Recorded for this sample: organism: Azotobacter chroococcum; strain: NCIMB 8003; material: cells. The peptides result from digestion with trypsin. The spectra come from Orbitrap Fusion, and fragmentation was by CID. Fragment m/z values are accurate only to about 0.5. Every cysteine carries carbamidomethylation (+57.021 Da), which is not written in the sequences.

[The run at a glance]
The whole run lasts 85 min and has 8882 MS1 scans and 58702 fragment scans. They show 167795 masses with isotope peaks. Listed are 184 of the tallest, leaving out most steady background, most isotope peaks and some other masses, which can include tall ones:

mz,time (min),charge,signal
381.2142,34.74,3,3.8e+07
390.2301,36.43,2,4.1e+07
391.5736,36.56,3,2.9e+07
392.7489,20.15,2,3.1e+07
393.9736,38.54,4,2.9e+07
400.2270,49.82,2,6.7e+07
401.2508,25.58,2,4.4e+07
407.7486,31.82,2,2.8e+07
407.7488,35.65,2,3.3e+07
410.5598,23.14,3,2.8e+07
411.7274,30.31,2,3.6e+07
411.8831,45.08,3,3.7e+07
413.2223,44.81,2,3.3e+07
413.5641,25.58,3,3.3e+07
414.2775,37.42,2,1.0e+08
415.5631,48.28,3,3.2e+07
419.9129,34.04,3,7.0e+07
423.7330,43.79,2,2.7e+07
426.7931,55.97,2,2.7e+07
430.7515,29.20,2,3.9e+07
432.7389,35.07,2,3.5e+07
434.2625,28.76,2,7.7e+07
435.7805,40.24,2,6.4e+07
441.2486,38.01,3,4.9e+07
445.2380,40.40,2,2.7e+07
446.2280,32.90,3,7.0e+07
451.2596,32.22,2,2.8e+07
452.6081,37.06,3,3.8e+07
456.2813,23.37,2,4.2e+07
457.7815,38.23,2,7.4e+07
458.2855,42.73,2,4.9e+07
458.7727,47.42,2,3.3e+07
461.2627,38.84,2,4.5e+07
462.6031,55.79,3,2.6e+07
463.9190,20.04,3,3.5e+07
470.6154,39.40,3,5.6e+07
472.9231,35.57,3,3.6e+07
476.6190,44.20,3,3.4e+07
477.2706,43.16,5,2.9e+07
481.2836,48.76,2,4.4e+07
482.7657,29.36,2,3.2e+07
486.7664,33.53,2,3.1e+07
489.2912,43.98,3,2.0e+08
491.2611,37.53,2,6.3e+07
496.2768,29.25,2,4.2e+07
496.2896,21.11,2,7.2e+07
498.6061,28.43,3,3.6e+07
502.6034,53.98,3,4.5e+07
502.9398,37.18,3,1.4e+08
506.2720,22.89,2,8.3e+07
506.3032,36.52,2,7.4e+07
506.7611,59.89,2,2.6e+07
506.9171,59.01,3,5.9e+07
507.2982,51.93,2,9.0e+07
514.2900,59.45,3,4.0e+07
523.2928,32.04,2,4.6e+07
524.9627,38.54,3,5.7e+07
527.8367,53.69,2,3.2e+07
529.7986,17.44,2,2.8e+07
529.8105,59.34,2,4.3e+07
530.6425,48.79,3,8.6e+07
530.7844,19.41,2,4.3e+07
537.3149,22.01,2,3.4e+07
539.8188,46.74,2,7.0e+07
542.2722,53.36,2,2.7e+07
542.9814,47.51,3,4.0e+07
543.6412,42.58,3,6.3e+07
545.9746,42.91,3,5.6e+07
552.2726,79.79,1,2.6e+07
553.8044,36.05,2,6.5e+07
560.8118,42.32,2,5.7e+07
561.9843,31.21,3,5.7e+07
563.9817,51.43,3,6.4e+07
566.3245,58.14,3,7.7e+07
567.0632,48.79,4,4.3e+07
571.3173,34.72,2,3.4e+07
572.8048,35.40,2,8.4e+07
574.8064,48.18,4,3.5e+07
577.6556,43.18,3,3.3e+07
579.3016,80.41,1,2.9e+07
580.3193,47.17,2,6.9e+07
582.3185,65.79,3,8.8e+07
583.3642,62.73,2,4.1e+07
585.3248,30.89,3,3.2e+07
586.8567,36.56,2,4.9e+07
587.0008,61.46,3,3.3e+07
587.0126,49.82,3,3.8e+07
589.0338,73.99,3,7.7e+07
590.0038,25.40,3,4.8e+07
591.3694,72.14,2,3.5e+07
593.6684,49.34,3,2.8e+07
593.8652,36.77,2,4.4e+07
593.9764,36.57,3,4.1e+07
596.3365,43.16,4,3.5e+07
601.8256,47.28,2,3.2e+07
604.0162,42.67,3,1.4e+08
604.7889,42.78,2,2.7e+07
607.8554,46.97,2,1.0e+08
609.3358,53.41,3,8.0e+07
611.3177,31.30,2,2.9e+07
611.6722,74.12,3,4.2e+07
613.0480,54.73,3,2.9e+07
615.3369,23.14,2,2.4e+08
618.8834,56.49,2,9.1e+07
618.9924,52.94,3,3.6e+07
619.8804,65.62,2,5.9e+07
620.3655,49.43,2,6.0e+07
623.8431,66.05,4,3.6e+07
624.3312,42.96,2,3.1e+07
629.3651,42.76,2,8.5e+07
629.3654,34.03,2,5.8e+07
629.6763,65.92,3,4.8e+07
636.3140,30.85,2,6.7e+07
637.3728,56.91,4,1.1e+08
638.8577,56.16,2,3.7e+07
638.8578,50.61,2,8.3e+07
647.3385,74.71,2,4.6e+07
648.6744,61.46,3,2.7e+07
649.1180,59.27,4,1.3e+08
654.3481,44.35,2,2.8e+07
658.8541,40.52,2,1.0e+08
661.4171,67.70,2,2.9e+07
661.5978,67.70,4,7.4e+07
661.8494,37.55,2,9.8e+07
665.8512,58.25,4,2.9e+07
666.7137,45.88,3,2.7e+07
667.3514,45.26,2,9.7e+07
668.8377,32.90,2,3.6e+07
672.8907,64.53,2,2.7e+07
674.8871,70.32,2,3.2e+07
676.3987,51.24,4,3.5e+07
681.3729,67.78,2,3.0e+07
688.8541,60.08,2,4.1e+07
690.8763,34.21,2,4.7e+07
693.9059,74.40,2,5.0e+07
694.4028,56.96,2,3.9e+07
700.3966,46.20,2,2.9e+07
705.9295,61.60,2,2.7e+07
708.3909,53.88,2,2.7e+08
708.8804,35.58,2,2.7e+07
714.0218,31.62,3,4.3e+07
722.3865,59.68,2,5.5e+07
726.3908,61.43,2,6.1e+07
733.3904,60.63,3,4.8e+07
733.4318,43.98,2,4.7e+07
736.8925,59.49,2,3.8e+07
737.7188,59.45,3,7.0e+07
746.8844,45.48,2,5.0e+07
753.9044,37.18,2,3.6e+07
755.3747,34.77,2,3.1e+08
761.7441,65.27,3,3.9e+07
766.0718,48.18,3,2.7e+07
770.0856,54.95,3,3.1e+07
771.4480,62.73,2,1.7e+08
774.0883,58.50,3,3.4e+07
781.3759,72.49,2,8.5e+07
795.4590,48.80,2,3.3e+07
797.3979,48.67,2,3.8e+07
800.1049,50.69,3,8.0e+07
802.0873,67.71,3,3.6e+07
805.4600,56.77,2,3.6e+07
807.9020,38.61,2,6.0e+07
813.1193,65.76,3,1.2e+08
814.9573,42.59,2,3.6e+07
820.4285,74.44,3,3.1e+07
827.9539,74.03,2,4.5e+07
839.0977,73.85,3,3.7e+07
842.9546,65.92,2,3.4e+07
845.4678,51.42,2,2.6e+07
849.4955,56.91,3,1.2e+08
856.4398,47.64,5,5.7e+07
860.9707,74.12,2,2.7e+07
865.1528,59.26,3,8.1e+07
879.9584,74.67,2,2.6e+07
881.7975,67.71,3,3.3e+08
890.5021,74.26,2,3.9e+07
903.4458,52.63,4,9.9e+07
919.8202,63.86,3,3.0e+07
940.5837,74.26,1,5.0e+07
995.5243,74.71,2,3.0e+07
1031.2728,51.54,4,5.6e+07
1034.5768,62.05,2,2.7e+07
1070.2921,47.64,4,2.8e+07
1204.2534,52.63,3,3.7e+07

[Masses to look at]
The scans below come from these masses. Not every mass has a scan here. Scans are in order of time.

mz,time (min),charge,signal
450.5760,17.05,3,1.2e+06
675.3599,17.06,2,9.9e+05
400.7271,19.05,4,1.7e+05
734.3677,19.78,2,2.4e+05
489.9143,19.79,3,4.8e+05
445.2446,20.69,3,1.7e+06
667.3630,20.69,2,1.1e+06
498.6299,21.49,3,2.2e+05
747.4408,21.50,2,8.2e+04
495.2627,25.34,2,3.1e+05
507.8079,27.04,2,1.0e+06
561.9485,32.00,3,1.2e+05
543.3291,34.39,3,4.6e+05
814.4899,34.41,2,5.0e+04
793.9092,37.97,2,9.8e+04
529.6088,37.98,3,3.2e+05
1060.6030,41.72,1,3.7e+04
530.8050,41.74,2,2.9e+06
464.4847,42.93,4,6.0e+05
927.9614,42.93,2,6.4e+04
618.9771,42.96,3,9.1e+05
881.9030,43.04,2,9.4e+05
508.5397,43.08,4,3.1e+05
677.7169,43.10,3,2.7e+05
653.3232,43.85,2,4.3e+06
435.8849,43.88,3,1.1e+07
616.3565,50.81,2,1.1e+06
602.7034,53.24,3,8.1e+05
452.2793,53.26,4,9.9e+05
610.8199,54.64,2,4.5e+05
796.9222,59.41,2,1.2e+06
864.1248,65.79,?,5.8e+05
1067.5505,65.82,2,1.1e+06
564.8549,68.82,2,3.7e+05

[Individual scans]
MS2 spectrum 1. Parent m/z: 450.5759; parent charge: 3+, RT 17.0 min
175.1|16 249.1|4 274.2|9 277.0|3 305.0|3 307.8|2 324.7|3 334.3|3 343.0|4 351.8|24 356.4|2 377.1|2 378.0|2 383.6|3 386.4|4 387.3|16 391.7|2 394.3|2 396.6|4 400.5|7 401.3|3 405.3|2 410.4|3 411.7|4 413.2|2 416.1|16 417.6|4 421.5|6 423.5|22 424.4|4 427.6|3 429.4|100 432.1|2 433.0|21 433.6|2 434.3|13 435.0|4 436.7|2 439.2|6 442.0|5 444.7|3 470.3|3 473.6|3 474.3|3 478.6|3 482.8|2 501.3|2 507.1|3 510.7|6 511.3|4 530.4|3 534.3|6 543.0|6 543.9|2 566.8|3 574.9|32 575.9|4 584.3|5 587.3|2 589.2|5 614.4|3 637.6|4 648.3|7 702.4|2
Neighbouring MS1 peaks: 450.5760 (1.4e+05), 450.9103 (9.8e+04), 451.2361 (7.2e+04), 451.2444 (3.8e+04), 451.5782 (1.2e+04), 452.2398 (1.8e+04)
Peak identities:
| m/z | ion |
|---|---|
| 175.1 | y1+ +R |
| 274.2 | y2+ +V |
| 387.3 | y3+ +I |
| 534.3 | y4+ +M[+15.9949] |
| 648.3 | y5+ +N |
| 324.7 | y5++ |
| 433.0 | y7++ +TD |
| 574.9 | y9++ +KR |
| 587.3 | b5+ |
| 702.4 | b6+ +D |
| 351.8 | b6++ |
Putative IDs:
* SNKRTDNM[+15.9949]IVR - 99%

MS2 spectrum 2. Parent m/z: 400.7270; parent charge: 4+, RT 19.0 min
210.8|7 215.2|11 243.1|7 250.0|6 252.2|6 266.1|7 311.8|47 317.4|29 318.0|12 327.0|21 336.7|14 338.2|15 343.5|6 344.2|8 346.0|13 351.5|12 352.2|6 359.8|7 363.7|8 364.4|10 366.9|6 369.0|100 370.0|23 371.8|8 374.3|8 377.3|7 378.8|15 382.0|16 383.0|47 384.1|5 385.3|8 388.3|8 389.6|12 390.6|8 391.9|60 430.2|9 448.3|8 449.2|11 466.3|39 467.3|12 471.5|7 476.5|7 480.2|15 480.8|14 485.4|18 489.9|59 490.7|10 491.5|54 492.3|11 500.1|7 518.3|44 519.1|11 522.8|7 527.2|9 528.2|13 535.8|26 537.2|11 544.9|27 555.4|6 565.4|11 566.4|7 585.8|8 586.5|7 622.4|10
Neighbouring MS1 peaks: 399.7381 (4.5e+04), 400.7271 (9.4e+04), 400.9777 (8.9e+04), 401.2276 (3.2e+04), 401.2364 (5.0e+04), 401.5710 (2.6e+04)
Peak identities:
| m/z | ion |
|---|---|
| 466.3 | y3+ +YRK |
| 565.4 | y4+ +V |
| 622.4 | y5+ +G |
| 311.8 | y5++ |
| 430.2 | b3+ +CRL |
| 489.9 | b8++ |
| 518.3 | b9++ +G |
| 448.3 | y3-H2O+ |
| 467.3 | y3+ 13C |
Putative IDs:
* CRLTGRPHGVYRK - 75%
* CRITGRPHGVYRK - 25%

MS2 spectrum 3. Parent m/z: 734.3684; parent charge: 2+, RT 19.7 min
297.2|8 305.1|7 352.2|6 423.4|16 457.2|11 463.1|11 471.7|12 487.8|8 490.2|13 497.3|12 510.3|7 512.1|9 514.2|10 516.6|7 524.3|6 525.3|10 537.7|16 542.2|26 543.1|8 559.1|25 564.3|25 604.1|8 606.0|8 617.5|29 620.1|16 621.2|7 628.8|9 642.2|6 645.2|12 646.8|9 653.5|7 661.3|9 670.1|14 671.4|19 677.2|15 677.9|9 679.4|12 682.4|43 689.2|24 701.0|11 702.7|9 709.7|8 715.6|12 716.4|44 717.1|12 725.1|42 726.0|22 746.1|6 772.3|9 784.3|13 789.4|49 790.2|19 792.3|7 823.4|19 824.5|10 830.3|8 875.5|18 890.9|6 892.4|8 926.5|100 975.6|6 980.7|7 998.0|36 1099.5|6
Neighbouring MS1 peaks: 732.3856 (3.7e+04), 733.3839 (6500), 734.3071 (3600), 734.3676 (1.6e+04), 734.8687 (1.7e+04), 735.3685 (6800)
Peak identities:
| m/z | ion |
|---|---|
| 457.2 | y4+ |
| 645.2 | y6+ +ST |
| 789.4 | y8+ +GS |
| 926.5 | y9+ +H |
| 617.5 | y12++ +VHA |
| 542.2 | b5+ |
| 679.4 | b6+ +H |
| 823.4 | b8+ +GS |
| 524.3 | b5-H2O+ |
| 661.3 | b6-H2O+ |
| 892.4 | b9-H2O+ |
| 514.2 | a5+ |
| 725.1 | precursor-H2O++ |
| 543.1 | b5+ 13C |
| 824.5 | b8+ 13C |
Putative IDs:
* SFVHAHGSSTPANR - 90%

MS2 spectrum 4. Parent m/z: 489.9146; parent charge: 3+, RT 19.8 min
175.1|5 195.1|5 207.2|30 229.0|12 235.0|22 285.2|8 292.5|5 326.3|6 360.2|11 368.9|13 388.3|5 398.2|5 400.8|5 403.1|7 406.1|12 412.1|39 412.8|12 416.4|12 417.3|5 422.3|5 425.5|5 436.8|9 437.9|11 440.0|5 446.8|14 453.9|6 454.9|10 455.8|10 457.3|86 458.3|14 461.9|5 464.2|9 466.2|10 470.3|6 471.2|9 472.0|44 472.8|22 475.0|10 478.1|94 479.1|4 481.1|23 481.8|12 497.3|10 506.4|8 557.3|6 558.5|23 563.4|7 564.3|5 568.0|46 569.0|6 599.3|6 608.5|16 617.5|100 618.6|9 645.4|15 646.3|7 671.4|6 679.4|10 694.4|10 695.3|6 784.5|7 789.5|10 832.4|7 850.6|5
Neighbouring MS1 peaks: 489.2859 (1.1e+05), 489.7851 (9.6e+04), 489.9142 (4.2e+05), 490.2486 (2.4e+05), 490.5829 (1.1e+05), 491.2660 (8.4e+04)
Same neutral mass as scan 3, at another charge and at about the same time. Shared peaks include scan 3's b6+, y4+, y6+, y8+ and y12++.
Peak identities:
| m/z | ion |
|---|---|
| 175.1 | y1+ +R |
| 360.2 | y3+ +AN |
| 457.3 | y4+ +P |
| 645.4 | y6+ +ST |
| 789.5 | y8+ +GS |
| 568.0 | y11++ +HAH |
| 617.5 | y12++ +V |
| 235.0 | b2+ +SF |
| 471.2 | b4+ +VH |
| 679.4 | b6+ +AH |
| 368.9 | b7++ +G |
| 455.8 | b9++ +SS |
| 506.4 | b10++ +T |
| 608.5 | y12-H2O++ |
| 446.8 | b9-H2O++ |
| 497.3 | b10-H2O++ |
| 207.2 | a2+ |
| 412.1 | y12+++ or b8++ |
| 458.3 | y4+ 13C |
| 646.3 | y6+ 13C |
Putative IDs:
* SFVHAHGSSTPANR - 99%

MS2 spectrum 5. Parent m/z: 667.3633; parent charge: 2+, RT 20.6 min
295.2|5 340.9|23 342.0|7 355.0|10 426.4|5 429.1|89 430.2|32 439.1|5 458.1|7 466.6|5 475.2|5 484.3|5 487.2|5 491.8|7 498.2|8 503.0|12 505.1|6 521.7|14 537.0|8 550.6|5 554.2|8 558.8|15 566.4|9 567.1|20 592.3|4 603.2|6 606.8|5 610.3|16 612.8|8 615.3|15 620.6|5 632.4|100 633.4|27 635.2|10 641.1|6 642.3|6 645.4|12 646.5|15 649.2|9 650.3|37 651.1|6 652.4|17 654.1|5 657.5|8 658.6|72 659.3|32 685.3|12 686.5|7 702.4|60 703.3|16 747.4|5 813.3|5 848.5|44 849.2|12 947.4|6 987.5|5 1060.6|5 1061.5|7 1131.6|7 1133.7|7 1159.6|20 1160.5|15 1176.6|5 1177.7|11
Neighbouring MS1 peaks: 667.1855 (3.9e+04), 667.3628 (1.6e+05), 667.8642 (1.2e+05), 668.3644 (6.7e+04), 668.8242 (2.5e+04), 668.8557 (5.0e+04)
Compared with scan 1, this peptide measures about 15.99 Da lighter. The peaks in common include that scan's b6+. Shifted by that mass, divided by the ion's charge: that scan's y5+ to 632.4, y9++ to 567.1.
Peak identities:
| m/z | ion |
|---|---|
| 632.4 | y5+ |
| 747.4 | y6+ +D |
| 848.5 | y7+ +T |
| 503.0 | y8++ +R |
| 567.1 | y9++ +K |
| 702.4 | b6+ |
| 947.4 | b8+ +NM |
| 1060.6 | b9+ +I |
| 1159.6 | b10+ +V |
| 987.5 | y8-NH3+ |
| 685.3 | b6-NH3+ |
| 1131.6 | a10+ |
| 615.3 | y5-NH3+ or y10-H2O++ |
| 658.6 | precursor-H2O++ |
| 633.4 | y5+ 13C |
| 703.3 | b6+ 13C |
| 1160.5 | b10+ 13C |
Putative IDs:
* SNKRTDNMIVR - 99%

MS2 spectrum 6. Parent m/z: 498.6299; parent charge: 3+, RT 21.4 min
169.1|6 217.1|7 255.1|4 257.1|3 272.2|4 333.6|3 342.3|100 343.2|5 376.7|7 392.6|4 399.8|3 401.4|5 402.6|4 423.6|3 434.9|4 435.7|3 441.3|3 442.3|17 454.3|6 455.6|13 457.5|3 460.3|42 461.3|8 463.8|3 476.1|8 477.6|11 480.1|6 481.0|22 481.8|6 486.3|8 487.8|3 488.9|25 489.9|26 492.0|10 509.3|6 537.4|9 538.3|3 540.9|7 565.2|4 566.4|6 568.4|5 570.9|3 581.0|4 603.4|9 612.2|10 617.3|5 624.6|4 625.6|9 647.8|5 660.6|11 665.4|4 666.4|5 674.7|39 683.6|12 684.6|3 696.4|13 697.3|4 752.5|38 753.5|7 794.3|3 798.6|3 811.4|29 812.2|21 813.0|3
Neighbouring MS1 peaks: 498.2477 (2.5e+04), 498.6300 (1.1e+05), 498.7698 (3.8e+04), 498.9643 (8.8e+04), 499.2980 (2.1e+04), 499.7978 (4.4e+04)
Peak identities:
| m/z | ion |
|---|---|
| 683.6 | y6+ |
| 342.3 | y6++ |
| 798.6 | y7+ +D |
| 399.8 | y7++ |
| 463.8 | y8++ +K |
| 612.2 | y12++ |
| 460.3 | y13+++ +R |
| 272.2 | b2+ +DR |
| 568.4 | b6+ |
| 696.4 | b7+ +K |
| 811.4 | b8+ +D |
| 674.7 | b13++ |
| 684.6 | y6+ 13C |
| 697.3 | b7+ 13C |
Putative IDs:
* DRPAAGKDIRPAVK - 99%

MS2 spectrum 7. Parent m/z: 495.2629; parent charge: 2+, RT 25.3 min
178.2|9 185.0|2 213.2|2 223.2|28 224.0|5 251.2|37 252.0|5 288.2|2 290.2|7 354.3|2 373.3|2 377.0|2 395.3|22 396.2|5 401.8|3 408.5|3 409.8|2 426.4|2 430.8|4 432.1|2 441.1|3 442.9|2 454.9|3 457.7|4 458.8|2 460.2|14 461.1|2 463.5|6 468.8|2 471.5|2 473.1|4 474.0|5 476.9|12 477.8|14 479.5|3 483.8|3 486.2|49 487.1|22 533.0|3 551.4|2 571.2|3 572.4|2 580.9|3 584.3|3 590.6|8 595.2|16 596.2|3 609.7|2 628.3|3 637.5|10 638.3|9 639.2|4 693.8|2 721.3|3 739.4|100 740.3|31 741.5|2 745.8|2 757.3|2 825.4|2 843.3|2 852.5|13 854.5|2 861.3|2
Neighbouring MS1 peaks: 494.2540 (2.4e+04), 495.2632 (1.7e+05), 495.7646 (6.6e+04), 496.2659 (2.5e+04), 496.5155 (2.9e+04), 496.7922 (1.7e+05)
Peak identities:
| m/z | ion |
|---|---|
| 395.3 | y3+ +TFK |
| 638.3 | y6+ +GAD |
| 739.4 | y7+ +T |
| 852.5 | y8+ +I |
| 251.2 | b2+ +HI |
| 595.2 | b6+ |
| 843.3 | b8+ +TF |
| 721.3 | y7-H2O+ |
| 825.4 | b8-H2O+ |
| 223.2 | a2+ |
| 486.2 | precursor-H2O++ |
| 396.2 | y3+ 13C |
| 596.2 | b6+ 13C |
| 639.2 | y6+ 13C |
| 740.3 | y7+ 13C |
Putative IDs:
* HITGADTFK - 50%
* HLTGADTFK - 50%

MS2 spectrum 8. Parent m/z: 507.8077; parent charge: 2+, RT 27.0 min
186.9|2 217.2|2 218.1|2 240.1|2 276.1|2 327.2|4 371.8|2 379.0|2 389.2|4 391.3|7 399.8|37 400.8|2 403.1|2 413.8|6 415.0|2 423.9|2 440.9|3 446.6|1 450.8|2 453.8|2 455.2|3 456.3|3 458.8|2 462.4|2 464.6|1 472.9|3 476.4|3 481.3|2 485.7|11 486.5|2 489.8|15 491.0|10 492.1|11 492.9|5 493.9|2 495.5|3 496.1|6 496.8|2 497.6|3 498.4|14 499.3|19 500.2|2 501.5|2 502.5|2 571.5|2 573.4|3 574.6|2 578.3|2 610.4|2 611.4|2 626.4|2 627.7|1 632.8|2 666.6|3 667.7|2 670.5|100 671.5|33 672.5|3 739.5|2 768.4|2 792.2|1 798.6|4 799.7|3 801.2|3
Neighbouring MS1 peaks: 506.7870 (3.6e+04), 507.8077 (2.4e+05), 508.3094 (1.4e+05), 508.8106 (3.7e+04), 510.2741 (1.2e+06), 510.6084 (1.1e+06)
Peak identities:
| m/z | ion |
|---|---|
| 389.2 | y3+ +LTR |
| 573.4 | y5+ +AL |
| 670.5 | y6+ +P |
| 798.6 | y7+ +K |
| 399.8 | y7++ |
| 217.2 | b2+ +SE |
| 327.2 | b3-H2O+ |
| 671.5 | y6+ 13C |
Putative IDs:
* SEKPALLTR - 99%

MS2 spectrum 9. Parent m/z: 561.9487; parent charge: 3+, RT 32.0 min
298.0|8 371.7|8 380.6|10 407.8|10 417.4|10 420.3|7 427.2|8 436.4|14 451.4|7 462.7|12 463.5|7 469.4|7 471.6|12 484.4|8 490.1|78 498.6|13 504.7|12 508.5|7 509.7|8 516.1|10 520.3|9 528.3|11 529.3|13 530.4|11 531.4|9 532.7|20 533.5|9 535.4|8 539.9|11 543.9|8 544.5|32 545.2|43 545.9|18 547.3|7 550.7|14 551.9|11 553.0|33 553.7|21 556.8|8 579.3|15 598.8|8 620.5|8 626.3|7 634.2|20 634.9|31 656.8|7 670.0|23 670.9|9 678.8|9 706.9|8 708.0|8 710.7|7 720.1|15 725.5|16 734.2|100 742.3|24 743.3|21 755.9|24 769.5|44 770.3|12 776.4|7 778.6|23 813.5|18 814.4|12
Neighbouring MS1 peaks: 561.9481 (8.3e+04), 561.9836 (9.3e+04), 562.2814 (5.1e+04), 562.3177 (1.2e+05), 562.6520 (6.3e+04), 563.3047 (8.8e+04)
Peak identities:
| m/z | ion |
|---|---|
| 579.3 | y4+ |
| 742.3 | y5+ +Y |
| 813.5 | y6+ +A |
| 598.8 | y10++ |
| 734.2 | y12++ +DR |
| 490.1 | y12+++ |
| 436.4 | b8++ |
| 553.0 | b10++ +AY |
| 769.5 | b13++ +ERF |
| 544.5 | b10-H2O++ |
| 471.6 | b9++ or y7++ |
| 814.4 | y6+ 13C |
Putative IDs:
* TDDRPSAQAYERFK - 99%

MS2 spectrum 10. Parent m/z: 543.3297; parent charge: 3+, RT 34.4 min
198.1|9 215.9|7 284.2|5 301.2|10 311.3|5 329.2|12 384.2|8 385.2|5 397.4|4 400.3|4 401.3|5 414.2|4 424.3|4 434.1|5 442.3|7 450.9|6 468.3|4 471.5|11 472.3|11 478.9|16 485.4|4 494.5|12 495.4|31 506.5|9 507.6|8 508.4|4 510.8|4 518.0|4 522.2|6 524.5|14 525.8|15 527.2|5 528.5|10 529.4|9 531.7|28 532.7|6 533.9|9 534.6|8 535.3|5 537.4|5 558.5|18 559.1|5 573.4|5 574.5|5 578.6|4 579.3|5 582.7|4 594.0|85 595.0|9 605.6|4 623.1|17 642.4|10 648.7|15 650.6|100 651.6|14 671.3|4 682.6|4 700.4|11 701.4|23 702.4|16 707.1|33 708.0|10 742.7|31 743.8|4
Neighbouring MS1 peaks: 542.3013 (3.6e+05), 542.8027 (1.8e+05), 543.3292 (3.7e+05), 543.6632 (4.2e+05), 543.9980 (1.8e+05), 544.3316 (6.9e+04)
Peak identities:
| m/z | ion |
|---|---|
| 401.3 | y3+ +IIR |
| 472.3 | y4+ +A |
| 573.4 | y5+ +T |
| 494.5 | y8++ +REE |
| 558.5 | y9++ +K |
| 594.0 | y10++ +A |
| 650.6 | y11++ +I |
| 707.1 | y12++ +L |
| 742.7 | y13++ +A |
| 524.5 | y14+++ +S |
| 329.2 | b4+ |
| 442.3 | b5+ +I |
| 528.5 | b10++ |
| 198.1 | b3-H2O+ |
| 424.3 | b5-H2O+ |
| 301.2 | a4+ |
| 495.4 | y13+++ or b6-H2O+ |
Putative IDs:
* GSALIAKREETAIIR - 99%

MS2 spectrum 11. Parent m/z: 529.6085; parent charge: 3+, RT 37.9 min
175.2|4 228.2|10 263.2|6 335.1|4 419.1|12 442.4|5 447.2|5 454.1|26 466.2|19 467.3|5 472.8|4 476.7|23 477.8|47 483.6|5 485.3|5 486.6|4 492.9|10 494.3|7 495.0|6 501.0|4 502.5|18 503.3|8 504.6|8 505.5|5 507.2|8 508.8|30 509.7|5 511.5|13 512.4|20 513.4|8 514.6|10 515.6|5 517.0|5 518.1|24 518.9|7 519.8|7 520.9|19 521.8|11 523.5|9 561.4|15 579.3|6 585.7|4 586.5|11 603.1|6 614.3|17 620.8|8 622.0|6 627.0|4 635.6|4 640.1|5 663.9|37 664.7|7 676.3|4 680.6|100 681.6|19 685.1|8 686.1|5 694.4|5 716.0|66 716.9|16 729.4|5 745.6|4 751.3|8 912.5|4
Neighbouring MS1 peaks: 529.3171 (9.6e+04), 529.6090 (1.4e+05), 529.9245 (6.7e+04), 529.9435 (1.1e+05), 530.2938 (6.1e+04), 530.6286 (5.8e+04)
Peak identities:
| m/z | ion |
|---|---|
| 175.2 | y1+ +R |
| 335.1 | y2+ +C |
| 466.2 | y3+ +M |
| 579.3 | y4+ +L |
| 751.3 | y6+ +GD |
| 680.6 | y13++ |
| 454.1 | y13+++ |
| 716.0 | y14++ +A |
| 477.8 | y14+++ |
| 228.2 | b3+ +GVA |
| 419.1 | b10++ |
| 627.0 | b14++ |
| 561.4 | b13++ or y4-H2O+ |
| 467.3 | y3+ 13C |
Putative IDs:
* GVAPVRGGAAGDLMCR - 99%

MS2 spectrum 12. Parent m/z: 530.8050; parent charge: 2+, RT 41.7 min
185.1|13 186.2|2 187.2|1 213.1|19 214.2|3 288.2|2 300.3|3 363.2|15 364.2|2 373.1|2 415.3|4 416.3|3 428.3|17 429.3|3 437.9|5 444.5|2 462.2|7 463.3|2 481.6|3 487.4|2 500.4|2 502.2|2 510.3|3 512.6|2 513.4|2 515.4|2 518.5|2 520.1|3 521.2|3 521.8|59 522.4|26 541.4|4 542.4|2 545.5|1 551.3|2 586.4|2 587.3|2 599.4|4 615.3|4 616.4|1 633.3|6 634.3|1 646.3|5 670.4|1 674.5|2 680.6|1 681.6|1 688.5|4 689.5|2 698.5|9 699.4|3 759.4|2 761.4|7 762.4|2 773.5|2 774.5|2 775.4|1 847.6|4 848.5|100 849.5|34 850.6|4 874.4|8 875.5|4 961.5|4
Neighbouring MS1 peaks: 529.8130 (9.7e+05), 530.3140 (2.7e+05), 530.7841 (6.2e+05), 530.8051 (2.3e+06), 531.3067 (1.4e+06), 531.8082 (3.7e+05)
Peak identities:
| m/z | ion |
|---|---|
| 363.2 | y3+ +SEK |
| 462.2 | y4+ +V |
| 646.3 | y6+ +LA |
| 761.4 | y7+ +D |
| 848.5 | y8+ +S |
| 961.5 | y9+ +L |
| 213.1 | b2+ +VL |
| 300.3 | b3+ +S |
| 415.3 | b4+ +D |
| 599.4 | b6+ +LA |
| 698.5 | b7+ +V |
| 510.3 | b5-H2O+ |
| 185.1 | a2+ |
| 521.8 | precursor-H2O++ |
| 364.2 | y3+ 13C |
| 463.3 | y4+ 13C |
| 699.4 | b7+ 13C |
| 762.4 | y7+ 13C |
| 849.5 | y8+ 13C |
Putative IDs:
* VLSDLAVSEK - 99%

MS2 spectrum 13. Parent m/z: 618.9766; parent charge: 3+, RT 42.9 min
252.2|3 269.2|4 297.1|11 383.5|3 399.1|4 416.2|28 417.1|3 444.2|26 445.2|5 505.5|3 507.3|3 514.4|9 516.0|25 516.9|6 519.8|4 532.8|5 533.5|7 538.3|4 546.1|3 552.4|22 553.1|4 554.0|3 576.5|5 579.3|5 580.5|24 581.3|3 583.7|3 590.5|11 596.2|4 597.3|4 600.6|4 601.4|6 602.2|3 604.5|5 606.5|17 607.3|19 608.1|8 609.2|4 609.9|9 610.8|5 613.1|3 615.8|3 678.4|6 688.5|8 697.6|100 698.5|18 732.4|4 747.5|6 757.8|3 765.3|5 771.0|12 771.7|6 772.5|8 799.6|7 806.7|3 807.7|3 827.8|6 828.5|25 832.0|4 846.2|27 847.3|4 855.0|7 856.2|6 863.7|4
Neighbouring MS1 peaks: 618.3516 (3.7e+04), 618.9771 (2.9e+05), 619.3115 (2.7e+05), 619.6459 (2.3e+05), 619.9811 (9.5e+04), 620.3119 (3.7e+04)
Peak identities:
| m/z | ion |
|---|---|
| 538.3 | y4+ |
| 516.0 | y8++ |
| 580.5 | y9++ +E |
| 697.6 | y11++ +YA |
| 771.0 | y12++ +F |
| 514.4 | y12+++ |
| 552.4 | y14+++ +GG |
| 688.5 | y11-H2O++ |
| 297.1 | b4-H2O+ |
| 444.2 | b5-H2O+ |
| 445.2 | b5-H2O+ 13C |
Putative IDs:
* EAGGFYAEHQARPFFK - 99%

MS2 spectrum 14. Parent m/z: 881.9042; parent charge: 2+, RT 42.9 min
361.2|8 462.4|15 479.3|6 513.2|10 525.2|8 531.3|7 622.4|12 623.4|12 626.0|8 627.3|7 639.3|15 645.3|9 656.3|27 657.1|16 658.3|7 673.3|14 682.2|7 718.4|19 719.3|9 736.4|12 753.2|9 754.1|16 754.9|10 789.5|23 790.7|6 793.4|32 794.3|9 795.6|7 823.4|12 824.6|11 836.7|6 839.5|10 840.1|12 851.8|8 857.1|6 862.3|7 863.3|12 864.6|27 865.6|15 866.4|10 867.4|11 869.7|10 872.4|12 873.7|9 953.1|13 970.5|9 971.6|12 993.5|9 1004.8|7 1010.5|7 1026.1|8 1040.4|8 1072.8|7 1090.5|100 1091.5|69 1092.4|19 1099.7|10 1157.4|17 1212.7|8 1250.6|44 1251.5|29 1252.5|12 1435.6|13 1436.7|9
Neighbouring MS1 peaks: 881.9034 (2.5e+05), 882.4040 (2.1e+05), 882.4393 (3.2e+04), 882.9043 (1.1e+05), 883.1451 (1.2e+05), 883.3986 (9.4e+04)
Peak identities:
| m/z | ion |
|---|---|
| 361.2 | y2+ +WR |
| 462.4 | y3+ +T |
| 622.4 | y4+ +C |
| 736.4 | y5+ +N |
| 793.4 | y6+ +G |
| 993.5 | y8+ +LS |
| 1090.5 | y9+ +P |
| 1250.6 | y10+ +C |
| 626.0 | y10++ |
| 1435.6 | y12+ +GQ |
| 754.1 | y13++ +A |
| 789.5 | y14++ +A |
| 513.2 | b6+ |
| 673.3 | b7+ +C |
| 970.5 | b10+ +PLS |
| 862.3 | y7-H2O+ |
| 863.3 | y7-NH3+ |
| 656.3 | b7-NH3+ |
| 1010.5 | b11-NH3+ |
| 645.3 | a7+ |
| 718.4 | y5-H2O+ or y12++ |
| 794.3 | y6+ 13C |
| 1091.5 | y9+ 13C |
| 1251.5 | y10+ 13C |
| 1436.7 | y12+ 13C |
Putative IDs:
* ANAAGQCPLSGNCTWR - 99%

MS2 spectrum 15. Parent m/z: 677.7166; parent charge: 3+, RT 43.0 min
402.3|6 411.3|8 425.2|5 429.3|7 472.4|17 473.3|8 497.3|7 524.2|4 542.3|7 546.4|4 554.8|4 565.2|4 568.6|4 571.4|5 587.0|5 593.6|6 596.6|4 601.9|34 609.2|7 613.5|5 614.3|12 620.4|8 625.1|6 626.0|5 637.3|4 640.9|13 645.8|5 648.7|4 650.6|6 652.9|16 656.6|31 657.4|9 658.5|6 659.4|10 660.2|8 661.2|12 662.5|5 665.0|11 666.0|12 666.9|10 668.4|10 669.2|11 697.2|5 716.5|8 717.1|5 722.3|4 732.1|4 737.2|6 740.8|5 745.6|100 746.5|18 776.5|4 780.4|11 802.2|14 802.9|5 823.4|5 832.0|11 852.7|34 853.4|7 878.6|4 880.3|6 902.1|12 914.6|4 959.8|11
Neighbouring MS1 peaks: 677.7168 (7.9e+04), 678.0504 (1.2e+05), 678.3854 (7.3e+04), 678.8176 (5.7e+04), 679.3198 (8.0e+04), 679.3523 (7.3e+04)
Peak identities:
| m/z | ion |
|---|---|
| 472.4 | y4+ |
| 609.2 | y5+ +H |
| 722.3 | y6+ +L |
| 745.6 | y15++ |
| 802.2 | y16++ +L |
| 852.7 | y17++ +T |
| 902.1 | y18++ +V |
| 601.9 | y18+++ |
| 959.8 | y19++ +D |
| 429.3 | b4+ |
| 542.3 | b5+ +L |
| 780.4 | b16++ |
| 659.4 | y13-H2O++ |
| 668.4 | y13++ or a7+ |
Putative IDs:
* IDVTLPGRGQASGGLHPVTR - 99%

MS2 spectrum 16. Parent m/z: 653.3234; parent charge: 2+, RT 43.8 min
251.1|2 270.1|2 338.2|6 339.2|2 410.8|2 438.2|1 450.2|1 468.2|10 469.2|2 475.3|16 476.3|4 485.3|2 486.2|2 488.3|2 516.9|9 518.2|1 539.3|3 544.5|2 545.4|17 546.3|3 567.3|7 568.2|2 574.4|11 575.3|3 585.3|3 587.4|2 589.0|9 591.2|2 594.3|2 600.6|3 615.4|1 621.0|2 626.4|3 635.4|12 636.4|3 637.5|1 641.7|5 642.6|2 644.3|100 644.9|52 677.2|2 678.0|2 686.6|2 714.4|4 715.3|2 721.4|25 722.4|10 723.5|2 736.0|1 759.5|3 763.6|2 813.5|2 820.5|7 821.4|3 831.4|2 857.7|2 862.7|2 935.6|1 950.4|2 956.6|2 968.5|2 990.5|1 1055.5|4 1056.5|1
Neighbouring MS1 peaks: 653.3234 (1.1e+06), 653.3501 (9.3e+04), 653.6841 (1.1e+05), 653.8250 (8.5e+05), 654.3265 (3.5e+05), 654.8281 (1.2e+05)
Peak identities:
| m/z | ion |
|---|---|
| 338.2 | y2+ +YR |
| 475.3 | y3+ +H |
| 574.4 | y4+ +V |
| 721.4 | y5+ +F |
| 820.5 | y6+ +V |
| 516.9 | y8++ +PD |
| 545.4 | y9++ +G |
| 589.0 | y10++ +S |
| 585.3 | b6+ |
| 968.5 | b9+ +FVH |
| 468.2 | b5-H2O+ |
| 567.3 | b6-H2O+ |
| 714.4 | b7-H2O+ |
| 644.3 | precursor-H2O++ |
| 469.2 | b5-H2O+ 13C |
| 476.3 | y3+ 13C |
| 568.2 | b6-H2O+ 13C |
| 575.3 | y4+ 13C |
| 715.3 | b7-H2O+ 13C |
| 722.4 | y5+ 13C |
| 821.4 | y6+ 13C |
Putative IDs:
* ESGPDVFVHYR - 99%

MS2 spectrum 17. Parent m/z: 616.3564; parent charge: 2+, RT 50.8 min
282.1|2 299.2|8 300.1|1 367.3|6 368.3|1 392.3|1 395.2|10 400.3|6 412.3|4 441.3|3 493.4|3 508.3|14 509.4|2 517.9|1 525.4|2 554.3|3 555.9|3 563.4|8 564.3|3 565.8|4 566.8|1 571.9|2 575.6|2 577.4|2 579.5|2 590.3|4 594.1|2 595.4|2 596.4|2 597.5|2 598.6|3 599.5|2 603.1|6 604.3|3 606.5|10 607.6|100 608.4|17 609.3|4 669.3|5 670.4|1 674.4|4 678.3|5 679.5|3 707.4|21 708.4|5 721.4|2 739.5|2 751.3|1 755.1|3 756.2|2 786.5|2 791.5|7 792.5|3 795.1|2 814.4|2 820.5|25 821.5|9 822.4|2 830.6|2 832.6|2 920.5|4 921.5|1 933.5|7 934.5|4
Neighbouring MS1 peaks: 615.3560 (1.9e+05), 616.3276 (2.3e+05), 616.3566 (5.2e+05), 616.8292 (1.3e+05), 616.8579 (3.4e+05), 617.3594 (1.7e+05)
Peak identities:
| m/z | ion |
|---|---|
| 493.4 | y5+ |
| 707.4 | y7+ +VD |
| 820.5 | y8+ +L |
| 933.5 | y9+ +I |
| 299.2 | b3+ +QGL |
| 412.3 | b4+ +I |
| 525.4 | b5+ +L |
| 739.5 | b7+ +VD |
| 590.3 | y6-H2O+ |
| 395.2 | b4-NH3+ |
| 508.3 | b5-NH3+ |
| 606.5 | b6-H2O+ |
| 721.4 | b7-H2O+ |
| 607.6 | precursor-H2O++ |
| 509.4 | b5-NH3+ 13C |
| 708.4 | y7+ 13C |
| 821.5 | y8+ 13C |
| 934.5 | y9+ 13C |
Putative IDs:
* QGLILVDTSSAK - 99%

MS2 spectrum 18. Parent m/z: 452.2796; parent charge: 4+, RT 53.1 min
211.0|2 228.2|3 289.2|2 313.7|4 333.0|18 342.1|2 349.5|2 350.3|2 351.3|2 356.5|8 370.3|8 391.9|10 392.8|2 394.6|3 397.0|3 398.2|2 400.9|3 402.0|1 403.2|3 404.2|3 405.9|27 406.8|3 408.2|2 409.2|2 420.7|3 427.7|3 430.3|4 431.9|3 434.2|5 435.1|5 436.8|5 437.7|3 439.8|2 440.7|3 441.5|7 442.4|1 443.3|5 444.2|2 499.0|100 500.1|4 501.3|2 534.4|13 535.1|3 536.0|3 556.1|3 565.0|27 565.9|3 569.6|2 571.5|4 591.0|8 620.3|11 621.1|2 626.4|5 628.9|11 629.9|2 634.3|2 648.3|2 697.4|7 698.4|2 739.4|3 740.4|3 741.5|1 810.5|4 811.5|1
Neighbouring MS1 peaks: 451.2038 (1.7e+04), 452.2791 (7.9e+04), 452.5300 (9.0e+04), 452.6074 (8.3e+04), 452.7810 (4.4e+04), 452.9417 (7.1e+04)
Peak identities:
| m/z | ion |
|---|---|
| 430.3 | y3+ +VRR |
| 499.0 | y9++ |
| 333.0 | y9+++ |
| 534.4 | y10++ +A |
| 591.0 | y11++ +I |
| 565.0 | y15+++ |
| 626.4 | b5+ |
| 739.4 | b6+ +I |
| 810.5 | b7+ +A |
| 405.9 | b7++ |
| 811.5 | b7+ 13C |
Putative IDs:
* IRQLDIAPVVAEAVRR - 99%

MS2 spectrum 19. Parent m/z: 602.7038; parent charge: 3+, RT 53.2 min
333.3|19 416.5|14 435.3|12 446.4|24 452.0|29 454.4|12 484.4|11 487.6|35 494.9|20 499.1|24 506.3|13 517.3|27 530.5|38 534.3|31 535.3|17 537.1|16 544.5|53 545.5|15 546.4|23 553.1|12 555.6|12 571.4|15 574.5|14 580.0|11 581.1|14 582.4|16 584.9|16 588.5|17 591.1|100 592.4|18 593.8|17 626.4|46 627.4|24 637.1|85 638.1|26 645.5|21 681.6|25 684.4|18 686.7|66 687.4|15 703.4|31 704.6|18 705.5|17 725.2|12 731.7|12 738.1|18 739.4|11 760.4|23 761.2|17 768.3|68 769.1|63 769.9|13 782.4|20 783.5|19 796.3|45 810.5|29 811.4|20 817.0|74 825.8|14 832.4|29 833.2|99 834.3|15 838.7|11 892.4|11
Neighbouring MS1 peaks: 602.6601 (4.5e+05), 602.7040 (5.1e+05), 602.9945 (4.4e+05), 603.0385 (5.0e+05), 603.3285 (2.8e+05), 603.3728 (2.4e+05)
The same neutral mass as scan 18, in a different charge state and at about the same time. Recurring here: scan 18's b5+, b6+, b7+, y9++, y10++ and y11++.
Peak identities:
| m/z | ion |
|---|---|
| 499.1 | y9++ |
| 534.3 | y10++ +A |
| 591.1 | y11++ +I |
| 626.4 | b5+ |
| 739.4 | b6+ +I |
| 810.5 | b7+ +A |
| 454.4 | b8++ +P |
| 817.0 | b15++ |
| 627.4 | b5+ 13C |
Putative IDs:
* IRQLDIAPVVAEAVRR - 99%

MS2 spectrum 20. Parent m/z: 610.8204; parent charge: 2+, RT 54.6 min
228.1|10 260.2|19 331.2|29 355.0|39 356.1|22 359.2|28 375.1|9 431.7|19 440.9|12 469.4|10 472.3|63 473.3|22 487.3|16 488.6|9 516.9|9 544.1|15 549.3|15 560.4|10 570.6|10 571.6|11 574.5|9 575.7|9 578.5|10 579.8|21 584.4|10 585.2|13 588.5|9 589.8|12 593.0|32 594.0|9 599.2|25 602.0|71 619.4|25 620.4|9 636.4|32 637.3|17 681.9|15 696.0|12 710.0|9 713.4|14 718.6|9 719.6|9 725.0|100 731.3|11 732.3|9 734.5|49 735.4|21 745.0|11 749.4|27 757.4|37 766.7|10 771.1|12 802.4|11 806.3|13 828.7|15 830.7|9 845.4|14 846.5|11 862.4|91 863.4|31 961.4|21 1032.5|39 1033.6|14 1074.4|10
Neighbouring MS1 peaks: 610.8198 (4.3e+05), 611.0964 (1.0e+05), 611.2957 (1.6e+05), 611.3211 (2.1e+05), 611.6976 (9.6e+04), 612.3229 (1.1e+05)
Peak identities:
| m/z | ion |
|---|---|
| 260.2 | y2+ +LK |
| 375.1 | y3+ +D |
| 472.3 | y4+ +P |
| 619.4 | y5+ +F |
| 734.5 | y6+ +D |
| 862.4 | y7+ +Q |
| 431.7 | y7++ |
| 1032.5 | y9+ +GI |
| 516.9 | y9++ |
| 560.4 | y10++ +S |
| 359.2 | b4+ |
| 487.3 | b5+ +Q |
| 749.4 | b7+ +DF |
| 961.4 | b9+ +PD |
| 228.1 | b3-H2O+ |
| 584.4 | b6-H2O+ |
| 731.3 | b7-H2O+ |
| 331.2 | a4+ |
| 602.0 | precursor-H2O++ |
| 473.3 | y4+ 13C |
| 620.4 | y5+ 13C |
| 735.4 | y6+ 13C |
| 863.4 | y7+ 13C |
| 1033.6 | y9+ 13C |
Putative IDs:
* TSGIQDFPDLK - 99%

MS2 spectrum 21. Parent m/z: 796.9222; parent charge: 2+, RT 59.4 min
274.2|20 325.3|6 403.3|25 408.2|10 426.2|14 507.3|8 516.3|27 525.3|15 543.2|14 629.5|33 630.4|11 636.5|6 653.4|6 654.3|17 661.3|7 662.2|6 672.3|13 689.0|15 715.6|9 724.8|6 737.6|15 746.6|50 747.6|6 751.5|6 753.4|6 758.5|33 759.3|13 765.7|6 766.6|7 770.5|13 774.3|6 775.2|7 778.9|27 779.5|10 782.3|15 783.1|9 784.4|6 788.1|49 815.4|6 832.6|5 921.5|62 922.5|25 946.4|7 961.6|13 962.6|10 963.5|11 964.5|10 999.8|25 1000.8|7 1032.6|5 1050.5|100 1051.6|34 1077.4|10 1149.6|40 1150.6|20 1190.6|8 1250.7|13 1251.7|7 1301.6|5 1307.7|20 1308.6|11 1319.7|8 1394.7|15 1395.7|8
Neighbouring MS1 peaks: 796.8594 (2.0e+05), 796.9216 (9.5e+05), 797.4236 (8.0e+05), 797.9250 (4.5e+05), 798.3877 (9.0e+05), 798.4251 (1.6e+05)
Peak identities:
| m/z | ion |
|---|---|
| 274.2 | y2+ +VR |
| 403.3 | y3+ +E |
| 516.3 | y4+ +I |
| 629.5 | y5+ +I |
| 758.5 | y6+ +E |
| 921.5 | y7+ +Y |
| 1050.5 | y8+ +E |
| 1149.6 | y9+ +V |
| 1250.7 | y10+ +T |
| 1307.7 | y11+ +G |
| 1394.7 | y12+ +S |
| 746.6 | y13++ +P |
| 543.2 | b6+ |
| 672.3 | b7+ +E |
| 964.5 | b9+ +YE |
| 1077.4 | b10+ +I |
| 1190.6 | b11+ +I |
| 1319.7 | b12+ +E |
| 1032.6 | y8-H2O+ |
| 689.0 | y12-H2O++ |
| 737.6 | y13-H2O++ |
| 325.3 | b4-H2O+ |
| 426.2 | b5-H2O+ |
| 525.3 | b6-H2O+ |
| 654.3 | b7-H2O+ |
| 946.4 | b9-H2O+ |
| 1301.6 | b12-H2O+ |
| 788.1 | precursor-H2O++ |
| 630.4 | y5+ 13C |
| 759.3 | y6+ 13C |
| 922.5 | y7+ 13C |
| 1051.6 | y8+ 13C |
| 1150.6 | y9+ 13C |
| 1251.7 | y10+ 13C |
| 1308.6 | y11+ 13C |
| 1395.7 | y12+ 13C |
Putative IDs:
* TPSGTVEYEIIEVR - 99%

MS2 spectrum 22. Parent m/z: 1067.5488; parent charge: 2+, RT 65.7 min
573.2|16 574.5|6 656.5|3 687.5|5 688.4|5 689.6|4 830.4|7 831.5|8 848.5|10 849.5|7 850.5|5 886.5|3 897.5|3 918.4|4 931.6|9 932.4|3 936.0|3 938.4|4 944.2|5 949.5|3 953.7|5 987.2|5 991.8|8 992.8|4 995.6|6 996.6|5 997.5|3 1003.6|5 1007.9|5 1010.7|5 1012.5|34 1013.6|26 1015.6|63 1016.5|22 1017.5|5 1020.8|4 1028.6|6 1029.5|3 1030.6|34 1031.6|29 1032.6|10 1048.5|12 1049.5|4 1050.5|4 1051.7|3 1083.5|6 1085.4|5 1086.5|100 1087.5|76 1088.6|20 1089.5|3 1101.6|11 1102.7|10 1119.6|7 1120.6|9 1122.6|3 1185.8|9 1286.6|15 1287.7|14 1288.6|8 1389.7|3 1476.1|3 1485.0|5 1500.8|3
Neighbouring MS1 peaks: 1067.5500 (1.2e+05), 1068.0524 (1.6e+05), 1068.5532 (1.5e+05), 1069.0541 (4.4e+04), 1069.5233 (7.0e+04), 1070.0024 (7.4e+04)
Peak identities:
| m/z | ion |
|---|---|
| 573.2 | y5+ |
| 688.4 | y6+ +D |
| 918.4 | y8+ +TE |
| 1015.6 | y9+ +P |
| 1086.5 | y10+ +A |
| 1185.8 | y11+ +V |
| 1286.6 | y12+ +T |
| 1500.8 | y14+ +TL |
| 1010.7 | y18++ |
| 848.5 | b7+ |
| 949.5 | b8+ +T |
| 1048.5 | b9+ +V |
| 1119.6 | b10+ +A |
| 830.4 | b7-H2O+ |
| 831.5 | b7-NH3+ |
| 931.6 | b8-H2O+ |
| 1030.6 | b9-H2O+ |
| 1101.6 | b10-H2O+ |
| 1016.5 | y9+ 13C |
| 1049.5 | b9+ 13C |
| 1087.5 | y10+ 13C |
| 1287.7 | y12+ 13C |
Putative IDs:
* NYNIETLTVAPTEDPTLSR - 99%

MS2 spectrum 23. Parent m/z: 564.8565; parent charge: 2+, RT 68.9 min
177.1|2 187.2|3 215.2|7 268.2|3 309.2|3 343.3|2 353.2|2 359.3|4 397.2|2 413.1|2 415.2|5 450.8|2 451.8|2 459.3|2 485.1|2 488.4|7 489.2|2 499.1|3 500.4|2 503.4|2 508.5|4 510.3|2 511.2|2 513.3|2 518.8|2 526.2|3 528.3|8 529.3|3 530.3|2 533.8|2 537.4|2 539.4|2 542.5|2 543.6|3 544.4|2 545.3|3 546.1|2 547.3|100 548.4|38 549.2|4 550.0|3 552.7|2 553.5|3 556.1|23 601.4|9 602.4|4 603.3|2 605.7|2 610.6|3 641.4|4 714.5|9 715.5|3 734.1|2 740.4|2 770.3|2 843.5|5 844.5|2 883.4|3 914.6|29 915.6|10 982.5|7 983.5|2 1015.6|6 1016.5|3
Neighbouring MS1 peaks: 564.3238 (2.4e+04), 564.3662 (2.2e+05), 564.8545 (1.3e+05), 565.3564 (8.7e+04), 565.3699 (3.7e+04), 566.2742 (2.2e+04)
Peak identities:
| m/z | ion |
|---|---|
| 359.3 | y3+ +LVK |
| 488.4 | y4+ +E |
| 601.4 | y5+ +L |
| 714.5 | y6+ +L |
| 843.5 | y7+ +E |
| 914.6 | y8+ +A |
| 1015.6 | y9+ +T |
| 508.5 | y9++ |
| 215.2 | b2+ +IT |
| 415.2 | b4+ +AE |
| 528.3 | b5+ +L |
| 641.4 | b6+ +L |
| 883.4 | b8+ +EL |
| 982.5 | b9+ +V |
| 268.2 | b3-H2O+ |
| 397.2 | b4-H2O+ |
| 187.2 | a2+ |
| 556.1 | precursor-H2O++ |
| 489.2 | y4+ 13C |
| 529.3 | b5+ 13C |
| 602.4 | y5+ 13C |
| 715.5 | y6+ 13C |
| 844.5 | y7+ 13C |
| 915.6 | y8+ 13C |
| 983.5 | b9+ 13C |
| 1016.5 | y9+ 13C |
Putative IDs:
* ITAELLELVK - 99%

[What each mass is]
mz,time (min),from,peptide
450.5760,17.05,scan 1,SNKRTDNM[+15.9949]IVR
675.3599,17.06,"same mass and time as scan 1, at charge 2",SNKRTDNM[+15.9949]IVR
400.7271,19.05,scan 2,CRLTGRPHGVYRK (I or L uncertain)
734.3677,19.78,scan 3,SFVHAHGSSTPANR
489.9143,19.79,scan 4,SFVHAHGSSTPANR
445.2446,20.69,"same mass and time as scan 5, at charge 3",SNKRTDNMIVR
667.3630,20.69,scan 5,SNKRTDNMIVR
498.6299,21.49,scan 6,DRPAAGKDIRPAVK
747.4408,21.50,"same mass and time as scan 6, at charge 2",DRPAAGKDIRPAVK
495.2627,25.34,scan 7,HITGADTFK (I or L uncertain)
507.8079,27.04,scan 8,SEKPALLTR
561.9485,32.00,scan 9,TDDRPSAQAYERFK
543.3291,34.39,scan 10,GSALIAKREETAIIR
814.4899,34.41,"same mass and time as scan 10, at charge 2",GSALIAKREETAIIR
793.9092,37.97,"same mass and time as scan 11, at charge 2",GVAPVRGGAAGDLMCR
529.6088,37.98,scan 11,GVAPVRGGAAGDLMCR
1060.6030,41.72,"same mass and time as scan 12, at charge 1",VLSDLAVSEK
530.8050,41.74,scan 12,VLSDLAVSEK
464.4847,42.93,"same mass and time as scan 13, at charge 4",EAGGFYAEHQARPFFK
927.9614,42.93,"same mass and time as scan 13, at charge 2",EAGGFYAEHQARPFFK
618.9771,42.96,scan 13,EAGGFYAEHQARPFFK
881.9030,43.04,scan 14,ANAAGQCPLSGNCTWR
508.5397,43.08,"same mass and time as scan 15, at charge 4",IDVTLPGRGQASGGLHPVTR
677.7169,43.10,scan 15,IDVTLPGRGQASGGLHPVTR
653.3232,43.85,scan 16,ESGPDVFVHYR
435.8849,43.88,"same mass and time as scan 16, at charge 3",ESGPDVFVHYR
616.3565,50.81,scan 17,QGLILVDTSSAK
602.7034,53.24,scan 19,IRQLDIAPVVAEAVRR
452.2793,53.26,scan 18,IRQLDIAPVVAEAVRR
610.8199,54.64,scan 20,TSGIQDFPDLK
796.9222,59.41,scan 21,TPSGTVEYEIIEVR
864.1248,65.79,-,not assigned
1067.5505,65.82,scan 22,NYNIETLTVAPTEDPTLSR
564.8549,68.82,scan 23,ITAELLELVK